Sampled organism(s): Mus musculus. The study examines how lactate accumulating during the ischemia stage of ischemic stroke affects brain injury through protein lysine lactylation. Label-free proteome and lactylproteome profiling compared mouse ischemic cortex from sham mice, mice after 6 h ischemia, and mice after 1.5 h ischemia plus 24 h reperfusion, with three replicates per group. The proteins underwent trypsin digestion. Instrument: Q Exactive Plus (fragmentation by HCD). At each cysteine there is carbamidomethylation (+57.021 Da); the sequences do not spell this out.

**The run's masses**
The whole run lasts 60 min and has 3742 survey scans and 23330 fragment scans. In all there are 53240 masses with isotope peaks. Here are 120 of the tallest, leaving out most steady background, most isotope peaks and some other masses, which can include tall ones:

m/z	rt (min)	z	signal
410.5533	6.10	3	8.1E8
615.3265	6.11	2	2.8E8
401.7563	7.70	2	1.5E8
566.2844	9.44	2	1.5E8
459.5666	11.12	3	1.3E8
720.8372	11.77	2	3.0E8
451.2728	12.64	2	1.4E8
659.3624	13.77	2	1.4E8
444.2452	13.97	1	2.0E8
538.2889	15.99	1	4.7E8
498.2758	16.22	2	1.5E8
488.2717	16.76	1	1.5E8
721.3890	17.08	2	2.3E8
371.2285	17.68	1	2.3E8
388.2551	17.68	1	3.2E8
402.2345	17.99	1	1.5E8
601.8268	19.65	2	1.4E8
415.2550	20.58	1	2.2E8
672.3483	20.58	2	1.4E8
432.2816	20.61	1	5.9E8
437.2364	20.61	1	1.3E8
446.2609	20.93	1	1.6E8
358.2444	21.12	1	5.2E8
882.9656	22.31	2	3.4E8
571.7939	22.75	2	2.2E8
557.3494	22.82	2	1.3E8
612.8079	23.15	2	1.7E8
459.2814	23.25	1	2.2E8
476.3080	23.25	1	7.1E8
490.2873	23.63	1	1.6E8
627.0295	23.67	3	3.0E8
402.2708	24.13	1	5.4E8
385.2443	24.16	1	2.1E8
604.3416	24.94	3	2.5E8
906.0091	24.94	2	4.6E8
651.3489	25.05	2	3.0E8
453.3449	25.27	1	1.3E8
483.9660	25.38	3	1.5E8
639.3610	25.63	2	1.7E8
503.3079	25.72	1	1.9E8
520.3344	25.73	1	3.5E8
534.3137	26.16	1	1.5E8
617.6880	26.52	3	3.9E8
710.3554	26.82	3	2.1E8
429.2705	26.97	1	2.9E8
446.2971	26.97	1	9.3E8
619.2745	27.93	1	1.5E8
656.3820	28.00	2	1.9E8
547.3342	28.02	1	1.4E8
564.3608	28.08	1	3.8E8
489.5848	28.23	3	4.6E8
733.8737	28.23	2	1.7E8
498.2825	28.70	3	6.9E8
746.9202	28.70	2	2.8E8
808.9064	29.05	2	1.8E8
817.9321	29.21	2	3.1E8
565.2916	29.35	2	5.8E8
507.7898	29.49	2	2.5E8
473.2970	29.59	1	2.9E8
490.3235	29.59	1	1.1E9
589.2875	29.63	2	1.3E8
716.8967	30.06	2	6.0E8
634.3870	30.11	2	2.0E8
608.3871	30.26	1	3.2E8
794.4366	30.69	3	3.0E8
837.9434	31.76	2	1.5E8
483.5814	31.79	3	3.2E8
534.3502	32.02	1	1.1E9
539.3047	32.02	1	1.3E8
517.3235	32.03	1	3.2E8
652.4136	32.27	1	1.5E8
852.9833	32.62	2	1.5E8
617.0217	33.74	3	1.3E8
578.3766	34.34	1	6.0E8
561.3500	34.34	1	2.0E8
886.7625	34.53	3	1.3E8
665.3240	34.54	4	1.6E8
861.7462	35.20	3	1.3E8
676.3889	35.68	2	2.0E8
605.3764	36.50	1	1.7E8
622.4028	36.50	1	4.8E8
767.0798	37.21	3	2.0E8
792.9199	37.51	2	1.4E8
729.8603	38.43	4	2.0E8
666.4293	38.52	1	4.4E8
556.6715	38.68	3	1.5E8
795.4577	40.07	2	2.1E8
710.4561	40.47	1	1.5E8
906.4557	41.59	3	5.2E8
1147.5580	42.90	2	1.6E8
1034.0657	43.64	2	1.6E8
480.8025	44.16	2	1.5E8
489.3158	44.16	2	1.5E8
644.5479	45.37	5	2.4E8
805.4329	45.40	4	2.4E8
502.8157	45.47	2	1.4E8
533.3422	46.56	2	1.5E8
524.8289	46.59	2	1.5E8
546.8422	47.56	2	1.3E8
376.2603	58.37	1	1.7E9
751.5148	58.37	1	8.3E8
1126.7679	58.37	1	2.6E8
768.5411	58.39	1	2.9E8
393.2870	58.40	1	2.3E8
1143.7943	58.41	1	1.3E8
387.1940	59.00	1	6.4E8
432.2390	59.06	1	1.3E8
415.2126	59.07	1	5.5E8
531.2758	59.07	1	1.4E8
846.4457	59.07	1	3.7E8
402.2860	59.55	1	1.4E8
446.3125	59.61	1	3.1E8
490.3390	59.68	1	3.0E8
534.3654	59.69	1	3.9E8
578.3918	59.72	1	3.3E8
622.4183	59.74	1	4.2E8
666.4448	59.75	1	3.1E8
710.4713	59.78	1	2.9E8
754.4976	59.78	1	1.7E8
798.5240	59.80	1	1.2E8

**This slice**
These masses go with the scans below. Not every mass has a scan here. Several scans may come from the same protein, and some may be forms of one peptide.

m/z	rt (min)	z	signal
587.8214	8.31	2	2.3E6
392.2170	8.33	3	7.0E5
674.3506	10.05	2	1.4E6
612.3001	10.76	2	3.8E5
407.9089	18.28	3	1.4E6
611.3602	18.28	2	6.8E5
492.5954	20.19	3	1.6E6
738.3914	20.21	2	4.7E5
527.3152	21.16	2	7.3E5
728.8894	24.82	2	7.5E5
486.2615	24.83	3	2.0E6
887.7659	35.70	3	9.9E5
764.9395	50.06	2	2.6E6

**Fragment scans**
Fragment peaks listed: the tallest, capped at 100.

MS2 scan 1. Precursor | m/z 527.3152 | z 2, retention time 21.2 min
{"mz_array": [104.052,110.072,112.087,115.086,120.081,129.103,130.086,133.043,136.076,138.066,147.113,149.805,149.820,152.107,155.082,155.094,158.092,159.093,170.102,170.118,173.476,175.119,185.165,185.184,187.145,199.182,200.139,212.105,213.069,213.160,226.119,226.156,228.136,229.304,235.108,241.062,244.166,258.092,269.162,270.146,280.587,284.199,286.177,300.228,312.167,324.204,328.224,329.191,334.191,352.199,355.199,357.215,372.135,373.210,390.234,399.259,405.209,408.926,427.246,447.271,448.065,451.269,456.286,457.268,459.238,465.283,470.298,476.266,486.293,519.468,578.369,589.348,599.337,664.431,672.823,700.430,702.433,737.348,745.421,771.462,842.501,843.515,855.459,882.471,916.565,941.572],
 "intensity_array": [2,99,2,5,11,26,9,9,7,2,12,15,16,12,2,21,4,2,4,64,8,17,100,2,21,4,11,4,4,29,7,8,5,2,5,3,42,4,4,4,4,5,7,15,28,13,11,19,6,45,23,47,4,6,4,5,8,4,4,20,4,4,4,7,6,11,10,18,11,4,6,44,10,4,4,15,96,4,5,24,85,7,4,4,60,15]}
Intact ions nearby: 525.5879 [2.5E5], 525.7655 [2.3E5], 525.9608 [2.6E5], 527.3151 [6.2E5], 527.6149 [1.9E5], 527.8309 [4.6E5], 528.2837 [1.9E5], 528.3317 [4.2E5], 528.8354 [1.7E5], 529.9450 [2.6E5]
Ions assigned: [(175.12, "y_1 +R"), (329.19, "y_3 +PG"), (476.27, "y_4 +F"), (589.35, "y_5 +L"), (702.43, "y_6 +I"), (916.57, "y_7 +K(+86.04)"), (352.20, "b_2 +HK(+86.04)"), (465.28, "b_3 +I"), (578.37, "b_4 +L"), (158.09, "y_1-NH3"), (312.17, "y_3-NH3"), (459.24, "y_4-NH3"), (334.19, "b_2-H2O"), (447.27, "b_3-H2O"), (324.20, "a_2"), (110.07, "imm(H)"), (112.09, "imm(R-NH3)"), (120.08, "imm(F)")]
Peptide call: HK(+86.04)ILFPGR [very likely]

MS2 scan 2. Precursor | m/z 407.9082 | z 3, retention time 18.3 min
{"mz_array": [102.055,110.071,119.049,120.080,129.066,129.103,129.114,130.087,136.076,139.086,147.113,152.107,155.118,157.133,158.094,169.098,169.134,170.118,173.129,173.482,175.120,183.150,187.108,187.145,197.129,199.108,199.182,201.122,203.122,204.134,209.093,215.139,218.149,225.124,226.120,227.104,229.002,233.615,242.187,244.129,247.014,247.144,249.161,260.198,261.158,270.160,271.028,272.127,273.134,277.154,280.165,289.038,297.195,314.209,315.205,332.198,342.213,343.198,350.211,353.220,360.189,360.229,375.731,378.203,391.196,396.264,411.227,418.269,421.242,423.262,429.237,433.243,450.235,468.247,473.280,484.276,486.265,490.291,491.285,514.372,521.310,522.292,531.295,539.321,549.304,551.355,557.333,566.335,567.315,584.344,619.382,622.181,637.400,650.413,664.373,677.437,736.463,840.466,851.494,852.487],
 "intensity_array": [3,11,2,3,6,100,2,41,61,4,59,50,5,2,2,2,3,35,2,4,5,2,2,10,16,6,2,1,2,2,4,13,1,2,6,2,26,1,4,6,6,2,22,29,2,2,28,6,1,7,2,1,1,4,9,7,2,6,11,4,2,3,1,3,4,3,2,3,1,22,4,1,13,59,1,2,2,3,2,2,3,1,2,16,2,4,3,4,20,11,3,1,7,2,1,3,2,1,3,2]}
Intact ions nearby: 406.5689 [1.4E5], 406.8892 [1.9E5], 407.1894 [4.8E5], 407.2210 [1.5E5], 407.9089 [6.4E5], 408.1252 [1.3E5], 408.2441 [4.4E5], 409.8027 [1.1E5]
Ions assigned: [(147.11, "y_1 +K"), (260.20, "y_2 +L"), (423.26, "y_3 +Y"), (637.40, "y_4 +K(+86.04)"), (736.46, "y_5 +V"), (851.49, "y_6 +D"), (490.29, "y_7++ +K"), (486.27, "b_4"), (129.10, "y_1-H2O"), (130.09, "y_1-NH3"), (242.19, "y_2-H2O"), (619.38, "y_4-H2O"), (225.12, "b_2-H2O"), (353.22, "b_3-H2O"), (468.25, "b_4-H2O"), (567.32, "b_5-H2O"), (102.06, "a_1"), (215.14, "a_2"), (343.20, "int KDV"), (429.24, "int DVK(+86.04)"), (491.29, "int K(+86.04)YL"), (557.33, "int KDVK(+86.04)"), (136.08, "imm(Y)")]
Peptide call: EIKDVK(+86.04)YLK [very likely]

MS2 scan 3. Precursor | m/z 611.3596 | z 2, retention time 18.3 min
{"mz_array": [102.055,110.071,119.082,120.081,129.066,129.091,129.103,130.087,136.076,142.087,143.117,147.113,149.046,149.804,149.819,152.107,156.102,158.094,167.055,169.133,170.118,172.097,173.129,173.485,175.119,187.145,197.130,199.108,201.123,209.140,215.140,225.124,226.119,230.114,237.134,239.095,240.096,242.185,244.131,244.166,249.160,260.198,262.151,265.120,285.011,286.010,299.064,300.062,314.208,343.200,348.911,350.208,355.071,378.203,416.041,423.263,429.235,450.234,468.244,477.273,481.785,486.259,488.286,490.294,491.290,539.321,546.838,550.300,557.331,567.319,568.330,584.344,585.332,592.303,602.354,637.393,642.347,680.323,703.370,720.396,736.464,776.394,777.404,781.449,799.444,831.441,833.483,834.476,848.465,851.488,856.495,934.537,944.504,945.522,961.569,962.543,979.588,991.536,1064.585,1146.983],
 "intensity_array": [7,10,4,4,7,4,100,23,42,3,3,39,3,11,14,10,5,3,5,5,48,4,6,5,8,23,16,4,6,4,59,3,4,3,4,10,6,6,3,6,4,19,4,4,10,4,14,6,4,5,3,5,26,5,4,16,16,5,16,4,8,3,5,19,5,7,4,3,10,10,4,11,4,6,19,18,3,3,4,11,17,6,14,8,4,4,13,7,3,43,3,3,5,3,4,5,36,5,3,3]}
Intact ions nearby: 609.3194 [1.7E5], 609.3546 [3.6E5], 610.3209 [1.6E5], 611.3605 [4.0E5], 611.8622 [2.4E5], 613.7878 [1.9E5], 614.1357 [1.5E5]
The same neutral mass as scan 2, at another charge and at about the same time. Shared peaks include scan 2's b_4, y_1, y_2, y_3, y_4, y_5, y_6 and y_7++.
Ions assigned: [(147.11, "y_1 +K"), (260.20, "y_2 +L"), (423.26, "y_3 +Y"), (637.39, "y_4 +K(+86.04)"), (736.46, "y_5 +V"), (851.49, "y_6 +D"), (979.59, "y_7 +K"), (490.29, "y_7++"), (546.84, "y_8++ +I"), (486.26, "b_4"), (585.33, "b_5 +V"), (129.10, "y_1-H2O"), (130.09, "y_1-NH3"), (242.19, "y_2-H2O"), (833.48, "y_6-H2O"), (834.48, "y_6-NH3"), (961.57, "y_7-H2O"), (962.54, "y_7-NH3"), (481.79, "y_7-NH3++"), (225.12, "b_2-H2O"), (468.24, "b_4-H2O"), (567.32, "b_5-H2O"), (781.45, "b_6-H2O"), (944.50, "b_7-H2O"), (102.06, "a_1"), (215.14, "a_2"), (557.33, "a_5"), (602.35, "prec-H2O++"), (244.13, "int KD"), (314.21, "int VK(+86.04)"), (343.20, "int KDV"), (350.21, "int K(+86.04)Y-CO"), (378.20, "int K(+86.04)Y"), (429.24, "int DVK(+86.04)"), (477.27, "int VK(+86.04)Y"), (491.29, "int K(+86.04)YL"), (592.30, "int DVK(+86.04)Y"), (136.08, "imm(Y)")]
Peptide call: EIKDVK(+86.04)YLK [very likely]

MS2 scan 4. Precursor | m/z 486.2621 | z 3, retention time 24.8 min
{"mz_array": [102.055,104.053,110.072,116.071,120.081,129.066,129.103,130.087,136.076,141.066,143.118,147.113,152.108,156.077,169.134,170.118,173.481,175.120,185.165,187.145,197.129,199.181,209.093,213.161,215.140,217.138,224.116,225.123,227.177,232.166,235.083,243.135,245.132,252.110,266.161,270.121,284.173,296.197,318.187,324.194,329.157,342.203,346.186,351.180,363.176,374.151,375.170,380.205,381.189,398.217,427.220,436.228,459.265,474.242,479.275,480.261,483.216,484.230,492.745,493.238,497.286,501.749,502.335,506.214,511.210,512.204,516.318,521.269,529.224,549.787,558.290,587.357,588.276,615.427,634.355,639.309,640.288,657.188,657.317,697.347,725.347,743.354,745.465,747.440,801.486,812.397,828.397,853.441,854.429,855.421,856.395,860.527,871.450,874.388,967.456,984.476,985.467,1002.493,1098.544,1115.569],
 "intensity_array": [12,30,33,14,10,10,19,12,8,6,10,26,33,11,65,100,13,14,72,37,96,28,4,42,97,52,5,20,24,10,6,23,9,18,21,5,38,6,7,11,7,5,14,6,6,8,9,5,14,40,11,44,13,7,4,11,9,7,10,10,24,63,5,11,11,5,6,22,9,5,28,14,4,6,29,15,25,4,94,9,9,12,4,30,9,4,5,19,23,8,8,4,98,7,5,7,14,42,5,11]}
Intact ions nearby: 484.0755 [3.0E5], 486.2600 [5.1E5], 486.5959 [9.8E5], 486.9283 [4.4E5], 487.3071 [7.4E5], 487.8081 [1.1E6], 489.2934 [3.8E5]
Ions assigned: [(147.11, "y_1 +K"), (284.17, "y_2 +H"), (398.22, "y_3 +N"), (497.29, "y_4 +V"), (657.32, "y_5 +C"), (871.45, "y_6 +K(+86.04)"), (436.23, "y_6++"), (1002.49, "y_7 +M"), (501.75, "y_7++"), (1115.57, "y_8 +L"), (558.29, "y_8++"), (243.14, "b_2 +EL"), (342.20, "b_3 +V"), (129.10, "y_1-H2O"), (130.09, "y_1-NH3"), (266.16, "y_2-H2O"), (380.21, "y_3-H2O"), (381.19, "y_3-NH3"), (479.28, "y_4-H2O"), (640.29, "y_5-NH3"), (854.43, "y_6-NH3"), (985.47, "y_7-NH3"), (493.24, "y_7-NH3++"), (1098.54, "y_8-NH3"), (225.12, "b_2-H2O"), (324.19, "b_3-H2O"), (102.06, "a_1"), (215.14, "a_2"), (480.26, "prec-H2O+++"), (185.17, "int LV-CO"), (213.16, "int LV"), (217.14, "int LM-CO"), (224.12, "int NH-CO"), (245.13, "int LM"), (252.11, "int NH"), (351.18, "int VNH"), (374.15, "int CVN"), (375.17, "int K(+86.04)C"), (459.27, "int LMK(+86.04)"), (474.24, "int K(+86.04)CV"), (506.21, "int MK(+86.04)C"), (511.21, "int CVNH"), (104.05, "imm(M)"), (110.07, "imm(H)")]
Peptide call: ELVLMK(+86.04)CVNHK [very likely]

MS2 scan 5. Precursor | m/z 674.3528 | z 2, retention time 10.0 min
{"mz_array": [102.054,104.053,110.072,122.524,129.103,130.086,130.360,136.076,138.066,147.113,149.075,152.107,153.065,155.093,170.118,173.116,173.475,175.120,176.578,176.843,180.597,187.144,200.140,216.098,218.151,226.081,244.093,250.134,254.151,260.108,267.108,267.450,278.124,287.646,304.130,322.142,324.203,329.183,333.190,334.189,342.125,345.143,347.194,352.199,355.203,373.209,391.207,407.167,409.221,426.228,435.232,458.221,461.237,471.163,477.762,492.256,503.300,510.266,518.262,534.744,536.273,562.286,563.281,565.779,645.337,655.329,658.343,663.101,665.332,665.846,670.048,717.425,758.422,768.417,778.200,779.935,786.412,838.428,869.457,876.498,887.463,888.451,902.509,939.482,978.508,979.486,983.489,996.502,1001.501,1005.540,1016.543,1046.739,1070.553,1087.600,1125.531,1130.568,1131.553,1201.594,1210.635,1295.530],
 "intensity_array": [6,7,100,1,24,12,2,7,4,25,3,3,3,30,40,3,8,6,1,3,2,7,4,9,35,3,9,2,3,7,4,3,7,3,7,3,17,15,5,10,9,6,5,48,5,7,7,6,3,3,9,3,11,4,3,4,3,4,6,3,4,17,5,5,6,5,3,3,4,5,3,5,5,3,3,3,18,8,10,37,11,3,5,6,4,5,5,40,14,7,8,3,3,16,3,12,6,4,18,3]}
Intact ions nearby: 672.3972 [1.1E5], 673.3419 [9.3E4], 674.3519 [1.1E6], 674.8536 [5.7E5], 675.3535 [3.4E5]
Ions assigned: [(147.11, "y_1 +K"), (218.15, "y_2 +A"), (347.19, "y_3 +E"), (461.24, "y_4 +N"), (562.29, "y_5 +T"), (838.43, "y_7 +YL"), (939.48, "y_8 +T"), (996.50, "y_9 +G"), (1210.64, "y_10 +K(+86.04)"), (352.20, "b_2 +HK(+86.04)"), (409.22, "b_3 +G"), (510.27, "b_4 +T"), (786.41, "b_6 +YL"), (887.46, "b_7 +T"), (1001.50, "b_8 +N"), (565.78, "b_9++ +E"), (1201.59, "b_10 +A"), (129.10, "y_1-H2O"), (130.09, "y_1-NH3"), (200.14, "y_2-H2O"), (329.18, "y_3-H2O"), (658.34, "y_6-NH3"), (979.49, "y_9-NH3"), (334.19, "b_2-H2O"), (391.21, "b_3-H2O"), (492.26, "b_4-H2O"), (655.33, "b_5-H2O"), (768.42, "b_6-H2O"), (869.46, "b_7-H2O"), (435.23, "b_7-H2O++"), (983.49, "b_8-H2O"), (324.20, "a_2"), (758.42, "a_6"), (665.85, "prec-NH3++"), (216.10, "int TN"), (226.08, "int NE-H2O"), (244.09, "int NE"), (304.13, "int GTY-H2O"), (322.14, "int GTY"), (345.14, "int TNE"), (373.21, "int K(+86.04)GT"), (536.27, "int K(+86.04)GTY"), (102.05, "imm(E)"), (110.07, "imm(H)"), (136.08, "imm(Y)")]
Peptide call: HK(+86.04)GTYLTNEAK [very likely]

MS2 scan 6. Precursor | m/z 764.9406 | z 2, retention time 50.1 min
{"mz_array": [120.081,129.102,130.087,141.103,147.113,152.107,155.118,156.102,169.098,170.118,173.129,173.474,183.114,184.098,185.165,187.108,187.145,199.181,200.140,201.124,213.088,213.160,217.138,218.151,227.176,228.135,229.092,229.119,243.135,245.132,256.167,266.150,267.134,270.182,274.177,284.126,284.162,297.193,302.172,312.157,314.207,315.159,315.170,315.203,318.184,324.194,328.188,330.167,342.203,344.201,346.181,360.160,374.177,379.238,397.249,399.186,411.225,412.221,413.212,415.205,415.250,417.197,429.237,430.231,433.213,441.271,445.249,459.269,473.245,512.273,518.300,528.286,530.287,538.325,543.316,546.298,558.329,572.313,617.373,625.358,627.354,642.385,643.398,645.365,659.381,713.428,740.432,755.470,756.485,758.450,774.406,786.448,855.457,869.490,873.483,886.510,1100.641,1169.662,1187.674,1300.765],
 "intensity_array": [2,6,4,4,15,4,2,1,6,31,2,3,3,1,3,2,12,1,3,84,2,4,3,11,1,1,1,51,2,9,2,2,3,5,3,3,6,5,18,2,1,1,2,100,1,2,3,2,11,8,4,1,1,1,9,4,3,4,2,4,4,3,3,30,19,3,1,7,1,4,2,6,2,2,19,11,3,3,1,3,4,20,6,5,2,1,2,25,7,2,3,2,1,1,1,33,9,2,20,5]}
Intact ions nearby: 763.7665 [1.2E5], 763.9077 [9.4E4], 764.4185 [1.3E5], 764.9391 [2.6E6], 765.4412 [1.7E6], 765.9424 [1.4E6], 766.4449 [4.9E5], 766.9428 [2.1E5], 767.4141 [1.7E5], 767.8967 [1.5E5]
Ions assigned: [(147.11, "y_1 +K"), (218.15, "y_2 +A"), (315.20, "y_3 +P"), (430.23, "y_4 +D"), (543.32, "y_5 +I"), (642.39, "y_6 +V"), (755.47, "y_7 +L"), (886.51, "y_8 +M"), (1100.64, "y_9 +K(+86.04)"), (1187.67, "y_10 +S"), (1300.77, "y_11 +L"), (229.12, "b_2 +DL"), (342.20, "b_3 +L"), (429.24, "b_4 +S"), (774.41, "b_6 +K(+86.04)M"), (129.10, "y_1-H2O"), (130.09, "y_1-NH3"), (200.14, "y_2-H2O"), (297.19, "y_3-H2O"), (412.22, "y_4-H2O"), (1169.66, "y_10-H2O"), (324.19, "b_3-H2O"), (411.23, "b_4-H2O"), (625.36, "b_5-H2O"), (869.49, "b_7-H2O"), (201.12, "a_2"), (314.21, "a_3"), (141.10, "int PA-CO"), (169.10, "int PA"), (185.17, "int LV-CO"), (199.18, "int LL-CO"), (213.09, "int DP"), (213.16, "int LV"), (217.14, "int ML-CO"), (227.18, "int LL"), (245.13, "int ML"), (274.18, "int SK(+86.04)-CO"), (284.13, "int DPA"), (284.16, "int SK(+86.04)-H2O"), (302.17, "int SK(+86.04)"), (318.18, "int K(+86.04)M-CO"), (328.19, "int VID"), (344.20, "int MLV"), (346.18, "int K(+86.04)M"), (415.21, "int SK(+86.04)M-H2O"), (433.21, "int SK(+86.04)M"), (441.27, "int LVID"), (546.30, "int LSK(+86.04)M"), (558.33, "int K(+86.04)MLV")]
Peptide call: DLLSK(+86.04)MLVIDPAK [very likely]

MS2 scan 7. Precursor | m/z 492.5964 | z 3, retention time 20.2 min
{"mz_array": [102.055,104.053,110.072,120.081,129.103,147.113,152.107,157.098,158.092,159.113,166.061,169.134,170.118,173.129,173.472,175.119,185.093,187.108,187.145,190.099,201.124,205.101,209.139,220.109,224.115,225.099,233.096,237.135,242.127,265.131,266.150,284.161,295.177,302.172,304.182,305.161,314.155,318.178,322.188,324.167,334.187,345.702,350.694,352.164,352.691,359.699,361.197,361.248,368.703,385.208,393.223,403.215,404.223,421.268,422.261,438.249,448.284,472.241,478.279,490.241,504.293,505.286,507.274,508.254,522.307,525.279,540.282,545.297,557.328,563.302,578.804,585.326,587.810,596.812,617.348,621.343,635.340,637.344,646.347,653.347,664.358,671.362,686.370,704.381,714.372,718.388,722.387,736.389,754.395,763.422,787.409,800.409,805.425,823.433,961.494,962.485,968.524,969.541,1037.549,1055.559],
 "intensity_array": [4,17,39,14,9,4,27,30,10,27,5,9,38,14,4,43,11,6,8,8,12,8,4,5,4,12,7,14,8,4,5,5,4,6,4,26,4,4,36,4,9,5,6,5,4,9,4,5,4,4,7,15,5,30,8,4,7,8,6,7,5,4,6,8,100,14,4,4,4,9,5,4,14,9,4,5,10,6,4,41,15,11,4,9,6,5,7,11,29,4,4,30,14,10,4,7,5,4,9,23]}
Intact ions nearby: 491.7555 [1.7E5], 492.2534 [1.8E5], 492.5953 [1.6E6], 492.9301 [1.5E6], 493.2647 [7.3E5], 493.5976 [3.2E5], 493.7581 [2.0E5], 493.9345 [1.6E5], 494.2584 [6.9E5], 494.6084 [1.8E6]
Ions assigned: [(175.12, "y_1 +R"), (322.19, "y_2 +F"), (522.31, "y_4 +TV"), (653.35, "y_5 +M"), (754.40, "y_6 +T"), (968.52, "y_7 +K(+86.04)"), (1055.56, "y_8 +S"), (596.81, "y_9++ +H"), (646.35, "y_10++ +V"), (185.09, "b_2 +SP"), (284.16, "b_3 +V"), (508.25, "b_5 +HS"), (722.39, "b_6 +K(+86.04)"), (823.43, "b_7 +T"), (158.09, "y_1-NH3"), (305.16, "y_2-NH3"), (504.29, "y_4-H2O"), (635.34, "y_5-H2O"), (736.39, "y_6-H2O"), (1037.55, "y_8-H2O"), (587.81, "y_9-H2O++"), (637.34, "y_10-H2O++"), (266.15, "b_3-H2O"), (403.22, "b_4-H2O"), (490.24, "b_5-H2O"), (704.38, "b_6-H2O"), (352.69, "b_6-H2O++"), (805.43, "b_7-H2O"), (157.10, "a_2"), (173.13, "int TV-CO"), (201.12, "int TV"), (205.10, "int TM-CO"), (209.14, "int VH-CO"), (225.10, "int HS"), (233.10, "int TM"), (237.14, "int VH"), (302.17, "int SK(+86.04)"), (324.17, "int VHS"), (334.19, "int PVH"), (540.28, "int HSK(+86.04)T"), (104.05, "imm(M)"), (110.07, "imm(H)"), (120.08, "imm(F)")]
Peptide call: SPVHSK(+86.04)TMTVFR [very likely]

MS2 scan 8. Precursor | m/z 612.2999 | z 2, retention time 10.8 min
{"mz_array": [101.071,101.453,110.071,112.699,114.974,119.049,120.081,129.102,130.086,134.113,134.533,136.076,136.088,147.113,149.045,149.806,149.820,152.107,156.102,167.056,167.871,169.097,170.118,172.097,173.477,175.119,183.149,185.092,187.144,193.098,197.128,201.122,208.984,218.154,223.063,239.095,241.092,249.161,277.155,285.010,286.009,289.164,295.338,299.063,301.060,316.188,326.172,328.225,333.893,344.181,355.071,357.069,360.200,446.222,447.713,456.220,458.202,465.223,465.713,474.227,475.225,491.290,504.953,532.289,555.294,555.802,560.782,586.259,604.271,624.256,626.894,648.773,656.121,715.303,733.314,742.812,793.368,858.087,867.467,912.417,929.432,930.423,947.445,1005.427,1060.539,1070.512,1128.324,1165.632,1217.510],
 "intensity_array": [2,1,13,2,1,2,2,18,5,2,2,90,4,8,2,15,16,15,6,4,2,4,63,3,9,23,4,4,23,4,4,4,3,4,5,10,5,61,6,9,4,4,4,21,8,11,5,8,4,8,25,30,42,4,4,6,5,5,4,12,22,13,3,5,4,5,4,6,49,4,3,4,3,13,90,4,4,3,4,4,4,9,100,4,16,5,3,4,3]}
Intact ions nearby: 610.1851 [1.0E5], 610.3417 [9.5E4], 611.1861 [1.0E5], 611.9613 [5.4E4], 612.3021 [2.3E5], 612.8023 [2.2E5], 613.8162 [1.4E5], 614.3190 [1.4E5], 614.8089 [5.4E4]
Ions assigned: [(175.12, "y_1 +R"), (289.16, "y_2 +N"), (360.20, "y_3 +A"), (475.23, "y_4 +D"), (604.27, "y_5 +E"), (733.31, "y_6 +E"), (947.45, "y_7 +K(+86.04)"), (474.23, "y_7++"), (1060.54, "y_8 +L"), (277.16, "b_2 +YL"), (491.29, "b_3 +K(+86.04)"), (458.20, "y_4-NH3"), (586.26, "y_5-H2O"), (715.30, "y_6-H2O"), (929.43, "y_7-H2O"), (930.42, "y_7-NH3"), (465.22, "y_7-H2O++"), (465.71, "y_7-NH3++"), (249.16, "a_2"), (316.19, "int K(+86.04)E-CO"), (326.17, "int K(+86.04)E-H2O"), (328.23, "int LK(+86.04)"), (344.18, "int K(+86.04)E"), (136.08, "imm(Y)")]
Peptide call: YLK(+86.04)EEDANR [very likely]

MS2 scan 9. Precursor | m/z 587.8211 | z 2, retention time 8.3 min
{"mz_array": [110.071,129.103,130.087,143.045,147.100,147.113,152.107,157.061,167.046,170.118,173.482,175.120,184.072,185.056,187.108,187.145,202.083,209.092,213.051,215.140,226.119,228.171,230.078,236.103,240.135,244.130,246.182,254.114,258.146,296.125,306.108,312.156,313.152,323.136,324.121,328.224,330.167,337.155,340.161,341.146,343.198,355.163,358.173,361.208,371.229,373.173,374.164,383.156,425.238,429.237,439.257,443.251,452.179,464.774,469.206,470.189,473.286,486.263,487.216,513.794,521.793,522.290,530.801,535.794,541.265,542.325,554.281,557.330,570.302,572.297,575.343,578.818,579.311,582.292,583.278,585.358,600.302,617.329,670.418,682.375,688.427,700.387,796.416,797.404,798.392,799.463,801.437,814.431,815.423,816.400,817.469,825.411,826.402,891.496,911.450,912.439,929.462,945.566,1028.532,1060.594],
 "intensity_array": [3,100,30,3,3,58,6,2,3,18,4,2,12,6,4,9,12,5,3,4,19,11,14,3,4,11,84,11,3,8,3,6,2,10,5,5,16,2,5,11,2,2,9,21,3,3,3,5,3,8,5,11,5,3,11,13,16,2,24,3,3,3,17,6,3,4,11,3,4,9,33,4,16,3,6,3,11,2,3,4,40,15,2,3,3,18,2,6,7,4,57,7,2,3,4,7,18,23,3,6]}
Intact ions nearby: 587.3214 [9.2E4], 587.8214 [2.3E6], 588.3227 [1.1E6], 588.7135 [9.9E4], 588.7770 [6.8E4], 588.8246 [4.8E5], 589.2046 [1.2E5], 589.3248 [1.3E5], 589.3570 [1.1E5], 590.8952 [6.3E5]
Ions assigned: [(147.11, "y_1 +K"), (246.18, "y_2 +V"), (361.21, "y_3 +D"), (575.34, "y_4 +K(+86.04)"), (688.43, "y_5 +I"), (817.47, "y_6 +E"), (945.57, "y_7 +K"), (473.29, "y_7++"), (1060.59, "y_8 +D"), (530.80, "y_8++"), (230.08, "b_2 +ND"), (358.17, "b_3 +K"), (487.22, "b_4 +E"), (600.30, "b_5 +I"), (814.43, "b_6 +K(+86.04)"), (929.46, "b_7 +D"), (1028.53, "b_8 +V"), (129.10, "y_1-H2O"), (130.09, "y_1-NH3"), (228.17, "y_2-H2O"), (343.20, "y_3-H2O"), (557.33, "y_4-H2O"), (670.42, "y_5-H2O"), (799.46, "y_6-H2O"), (464.77, "y_7-NH3++"), (521.79, "y_8-H2O++"), (522.29, "y_8-NH3++"), (213.05, "b_2-NH3"), (340.16, "b_3-H2O"), (341.15, "b_3-NH3"), (469.21, "b_4-H2O"), (470.19, "b_4-NH3"), (582.29, "b_5-H2O"), (583.28, "b_5-NH3"), (796.42, "b_6-H2O"), (797.40, "b_6-NH3"), (911.45, "b_7-H2O"), (912.44, "b_7-NH3"), (202.08, "a_2"), (578.82, "prec-H2O++"), (579.31, "prec-NH3++"), (240.14, "int KE-H2O"), (244.13, "int DK"), (258.15, "int KE"), (328.22, "int IK(+86.04)"), (330.17, "int K(+86.04)D"), (355.16, "int DKE-H2O"), (371.23, "int KEI"), (373.17, "int DKE"), (429.24, "int K(+86.04)DV"), (443.25, "int IK(+86.04)D"), (572.30, "int EIK(+86.04)D"), (585.36, "int KEIK(+86.04)")]
Peptide call: NDKEIK(+86.04)DVK [very likely]

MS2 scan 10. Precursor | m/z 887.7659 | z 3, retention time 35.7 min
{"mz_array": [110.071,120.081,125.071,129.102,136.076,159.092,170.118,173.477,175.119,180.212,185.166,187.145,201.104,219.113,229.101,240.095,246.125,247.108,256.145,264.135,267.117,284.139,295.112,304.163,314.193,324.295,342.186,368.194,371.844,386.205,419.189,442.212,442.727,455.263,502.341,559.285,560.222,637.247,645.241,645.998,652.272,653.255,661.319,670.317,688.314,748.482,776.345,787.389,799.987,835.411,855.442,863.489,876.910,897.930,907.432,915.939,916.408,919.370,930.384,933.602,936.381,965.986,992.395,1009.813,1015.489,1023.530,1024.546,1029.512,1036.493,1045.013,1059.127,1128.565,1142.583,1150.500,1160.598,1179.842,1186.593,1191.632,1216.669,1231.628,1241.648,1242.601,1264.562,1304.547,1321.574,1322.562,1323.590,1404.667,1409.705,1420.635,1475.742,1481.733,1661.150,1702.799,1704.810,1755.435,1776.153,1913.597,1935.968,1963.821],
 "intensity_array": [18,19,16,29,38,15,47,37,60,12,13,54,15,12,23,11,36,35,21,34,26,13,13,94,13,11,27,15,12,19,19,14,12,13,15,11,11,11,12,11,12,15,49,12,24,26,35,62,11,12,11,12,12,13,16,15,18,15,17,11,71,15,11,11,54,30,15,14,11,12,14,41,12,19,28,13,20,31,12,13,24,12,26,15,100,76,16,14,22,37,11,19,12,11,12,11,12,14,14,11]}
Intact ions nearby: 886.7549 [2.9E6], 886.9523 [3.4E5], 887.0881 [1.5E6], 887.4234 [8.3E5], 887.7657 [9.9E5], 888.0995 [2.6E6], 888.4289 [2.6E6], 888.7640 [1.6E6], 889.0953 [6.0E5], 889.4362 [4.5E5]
Ions assigned: [(175.12, "y_1 +R"), (304.16, "y_2 +E"), (419.19, "y_3 +D"), (661.32, "y_5 +LE"), (776.35, "y_6 +D"), (936.38, "y_7 +C"), (1150.50, "y_8 +K(+86.04)"), (1264.56, "y_9 +N"), (1321.57, "y_10 +G"), (1420.64, "y_11 +V"), (1045.01, "y_17++"), (688.31, "b_6"), (787.39, "b_7 +V"), (442.73, "b_8++ +P"), (1015.49, "b_9 +M"), (1128.57, "b_10 +I"), (1241.65, "b_11 +L"), (1304.55, "y_10-NH3"), (652.27, "y_10-H2O++"), (1036.49, "y_17-NH3++"), (670.32, "b_6-H2O"), (342.19, "int PMI"), (386.21, "int GNK(+86.04)")]
Peptide call: VKDTEDVPMILVGNK(+86.04)CDLEDER [very likely]

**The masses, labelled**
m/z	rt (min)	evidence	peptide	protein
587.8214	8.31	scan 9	NDKEIK(+86.04)DVK	Cadm2
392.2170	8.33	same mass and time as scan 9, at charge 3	NDKEIK(+86.04)DVK	Cadm2
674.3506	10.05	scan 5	HK(+86.04)GTYLTNEAK	Cadm2
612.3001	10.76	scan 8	YLK(+86.04)EEDANR	Cadm2
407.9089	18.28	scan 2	EIKDVK(+86.04)YLK	Cadm2
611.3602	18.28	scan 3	EIKDVK(+86.04)YLK	Cadm2
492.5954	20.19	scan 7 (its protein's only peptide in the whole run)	SPVHSK(+86.04)TMTVFR	Itgav (rests on one peptide)
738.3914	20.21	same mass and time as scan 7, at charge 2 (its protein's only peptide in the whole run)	SPVHSK(+86.04)TMTVFR	Itgav (rests on one peptide)
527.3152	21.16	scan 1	HK(+86.04)ILFPGR	Mapk10 (or a close relative)
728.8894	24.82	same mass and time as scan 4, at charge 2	ELVLMK(+86.04)CVNHK	Mapk10 (or a close relative)
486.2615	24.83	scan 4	ELVLMK(+86.04)CVNHK	Mapk10 (or a close relative)
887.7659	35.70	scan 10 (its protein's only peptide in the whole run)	VKDTEDVPMILVGNK(+86.04)CDLEDER	Rap1a (rests on one peptide)
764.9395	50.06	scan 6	DLLSK(+86.04)MLVIDPAK	Mapk10

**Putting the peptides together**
- Scans 1, 4 and 6: 3 peptides of Stress-activated protein kinase JNK (Mapk10, E9QN59). These scans cover residues 141-151, 289-296 and 364-376 of its 494 residues. 2 of the peptides could also come from a close relative.
- Scans 2, 3, 5, 8 and 9: 4 peptides of Cell adhesion molecule 2 (Cadm2, Q8BLQ9). These scans cover residues 162-179 and 395-405 of its 435 residues.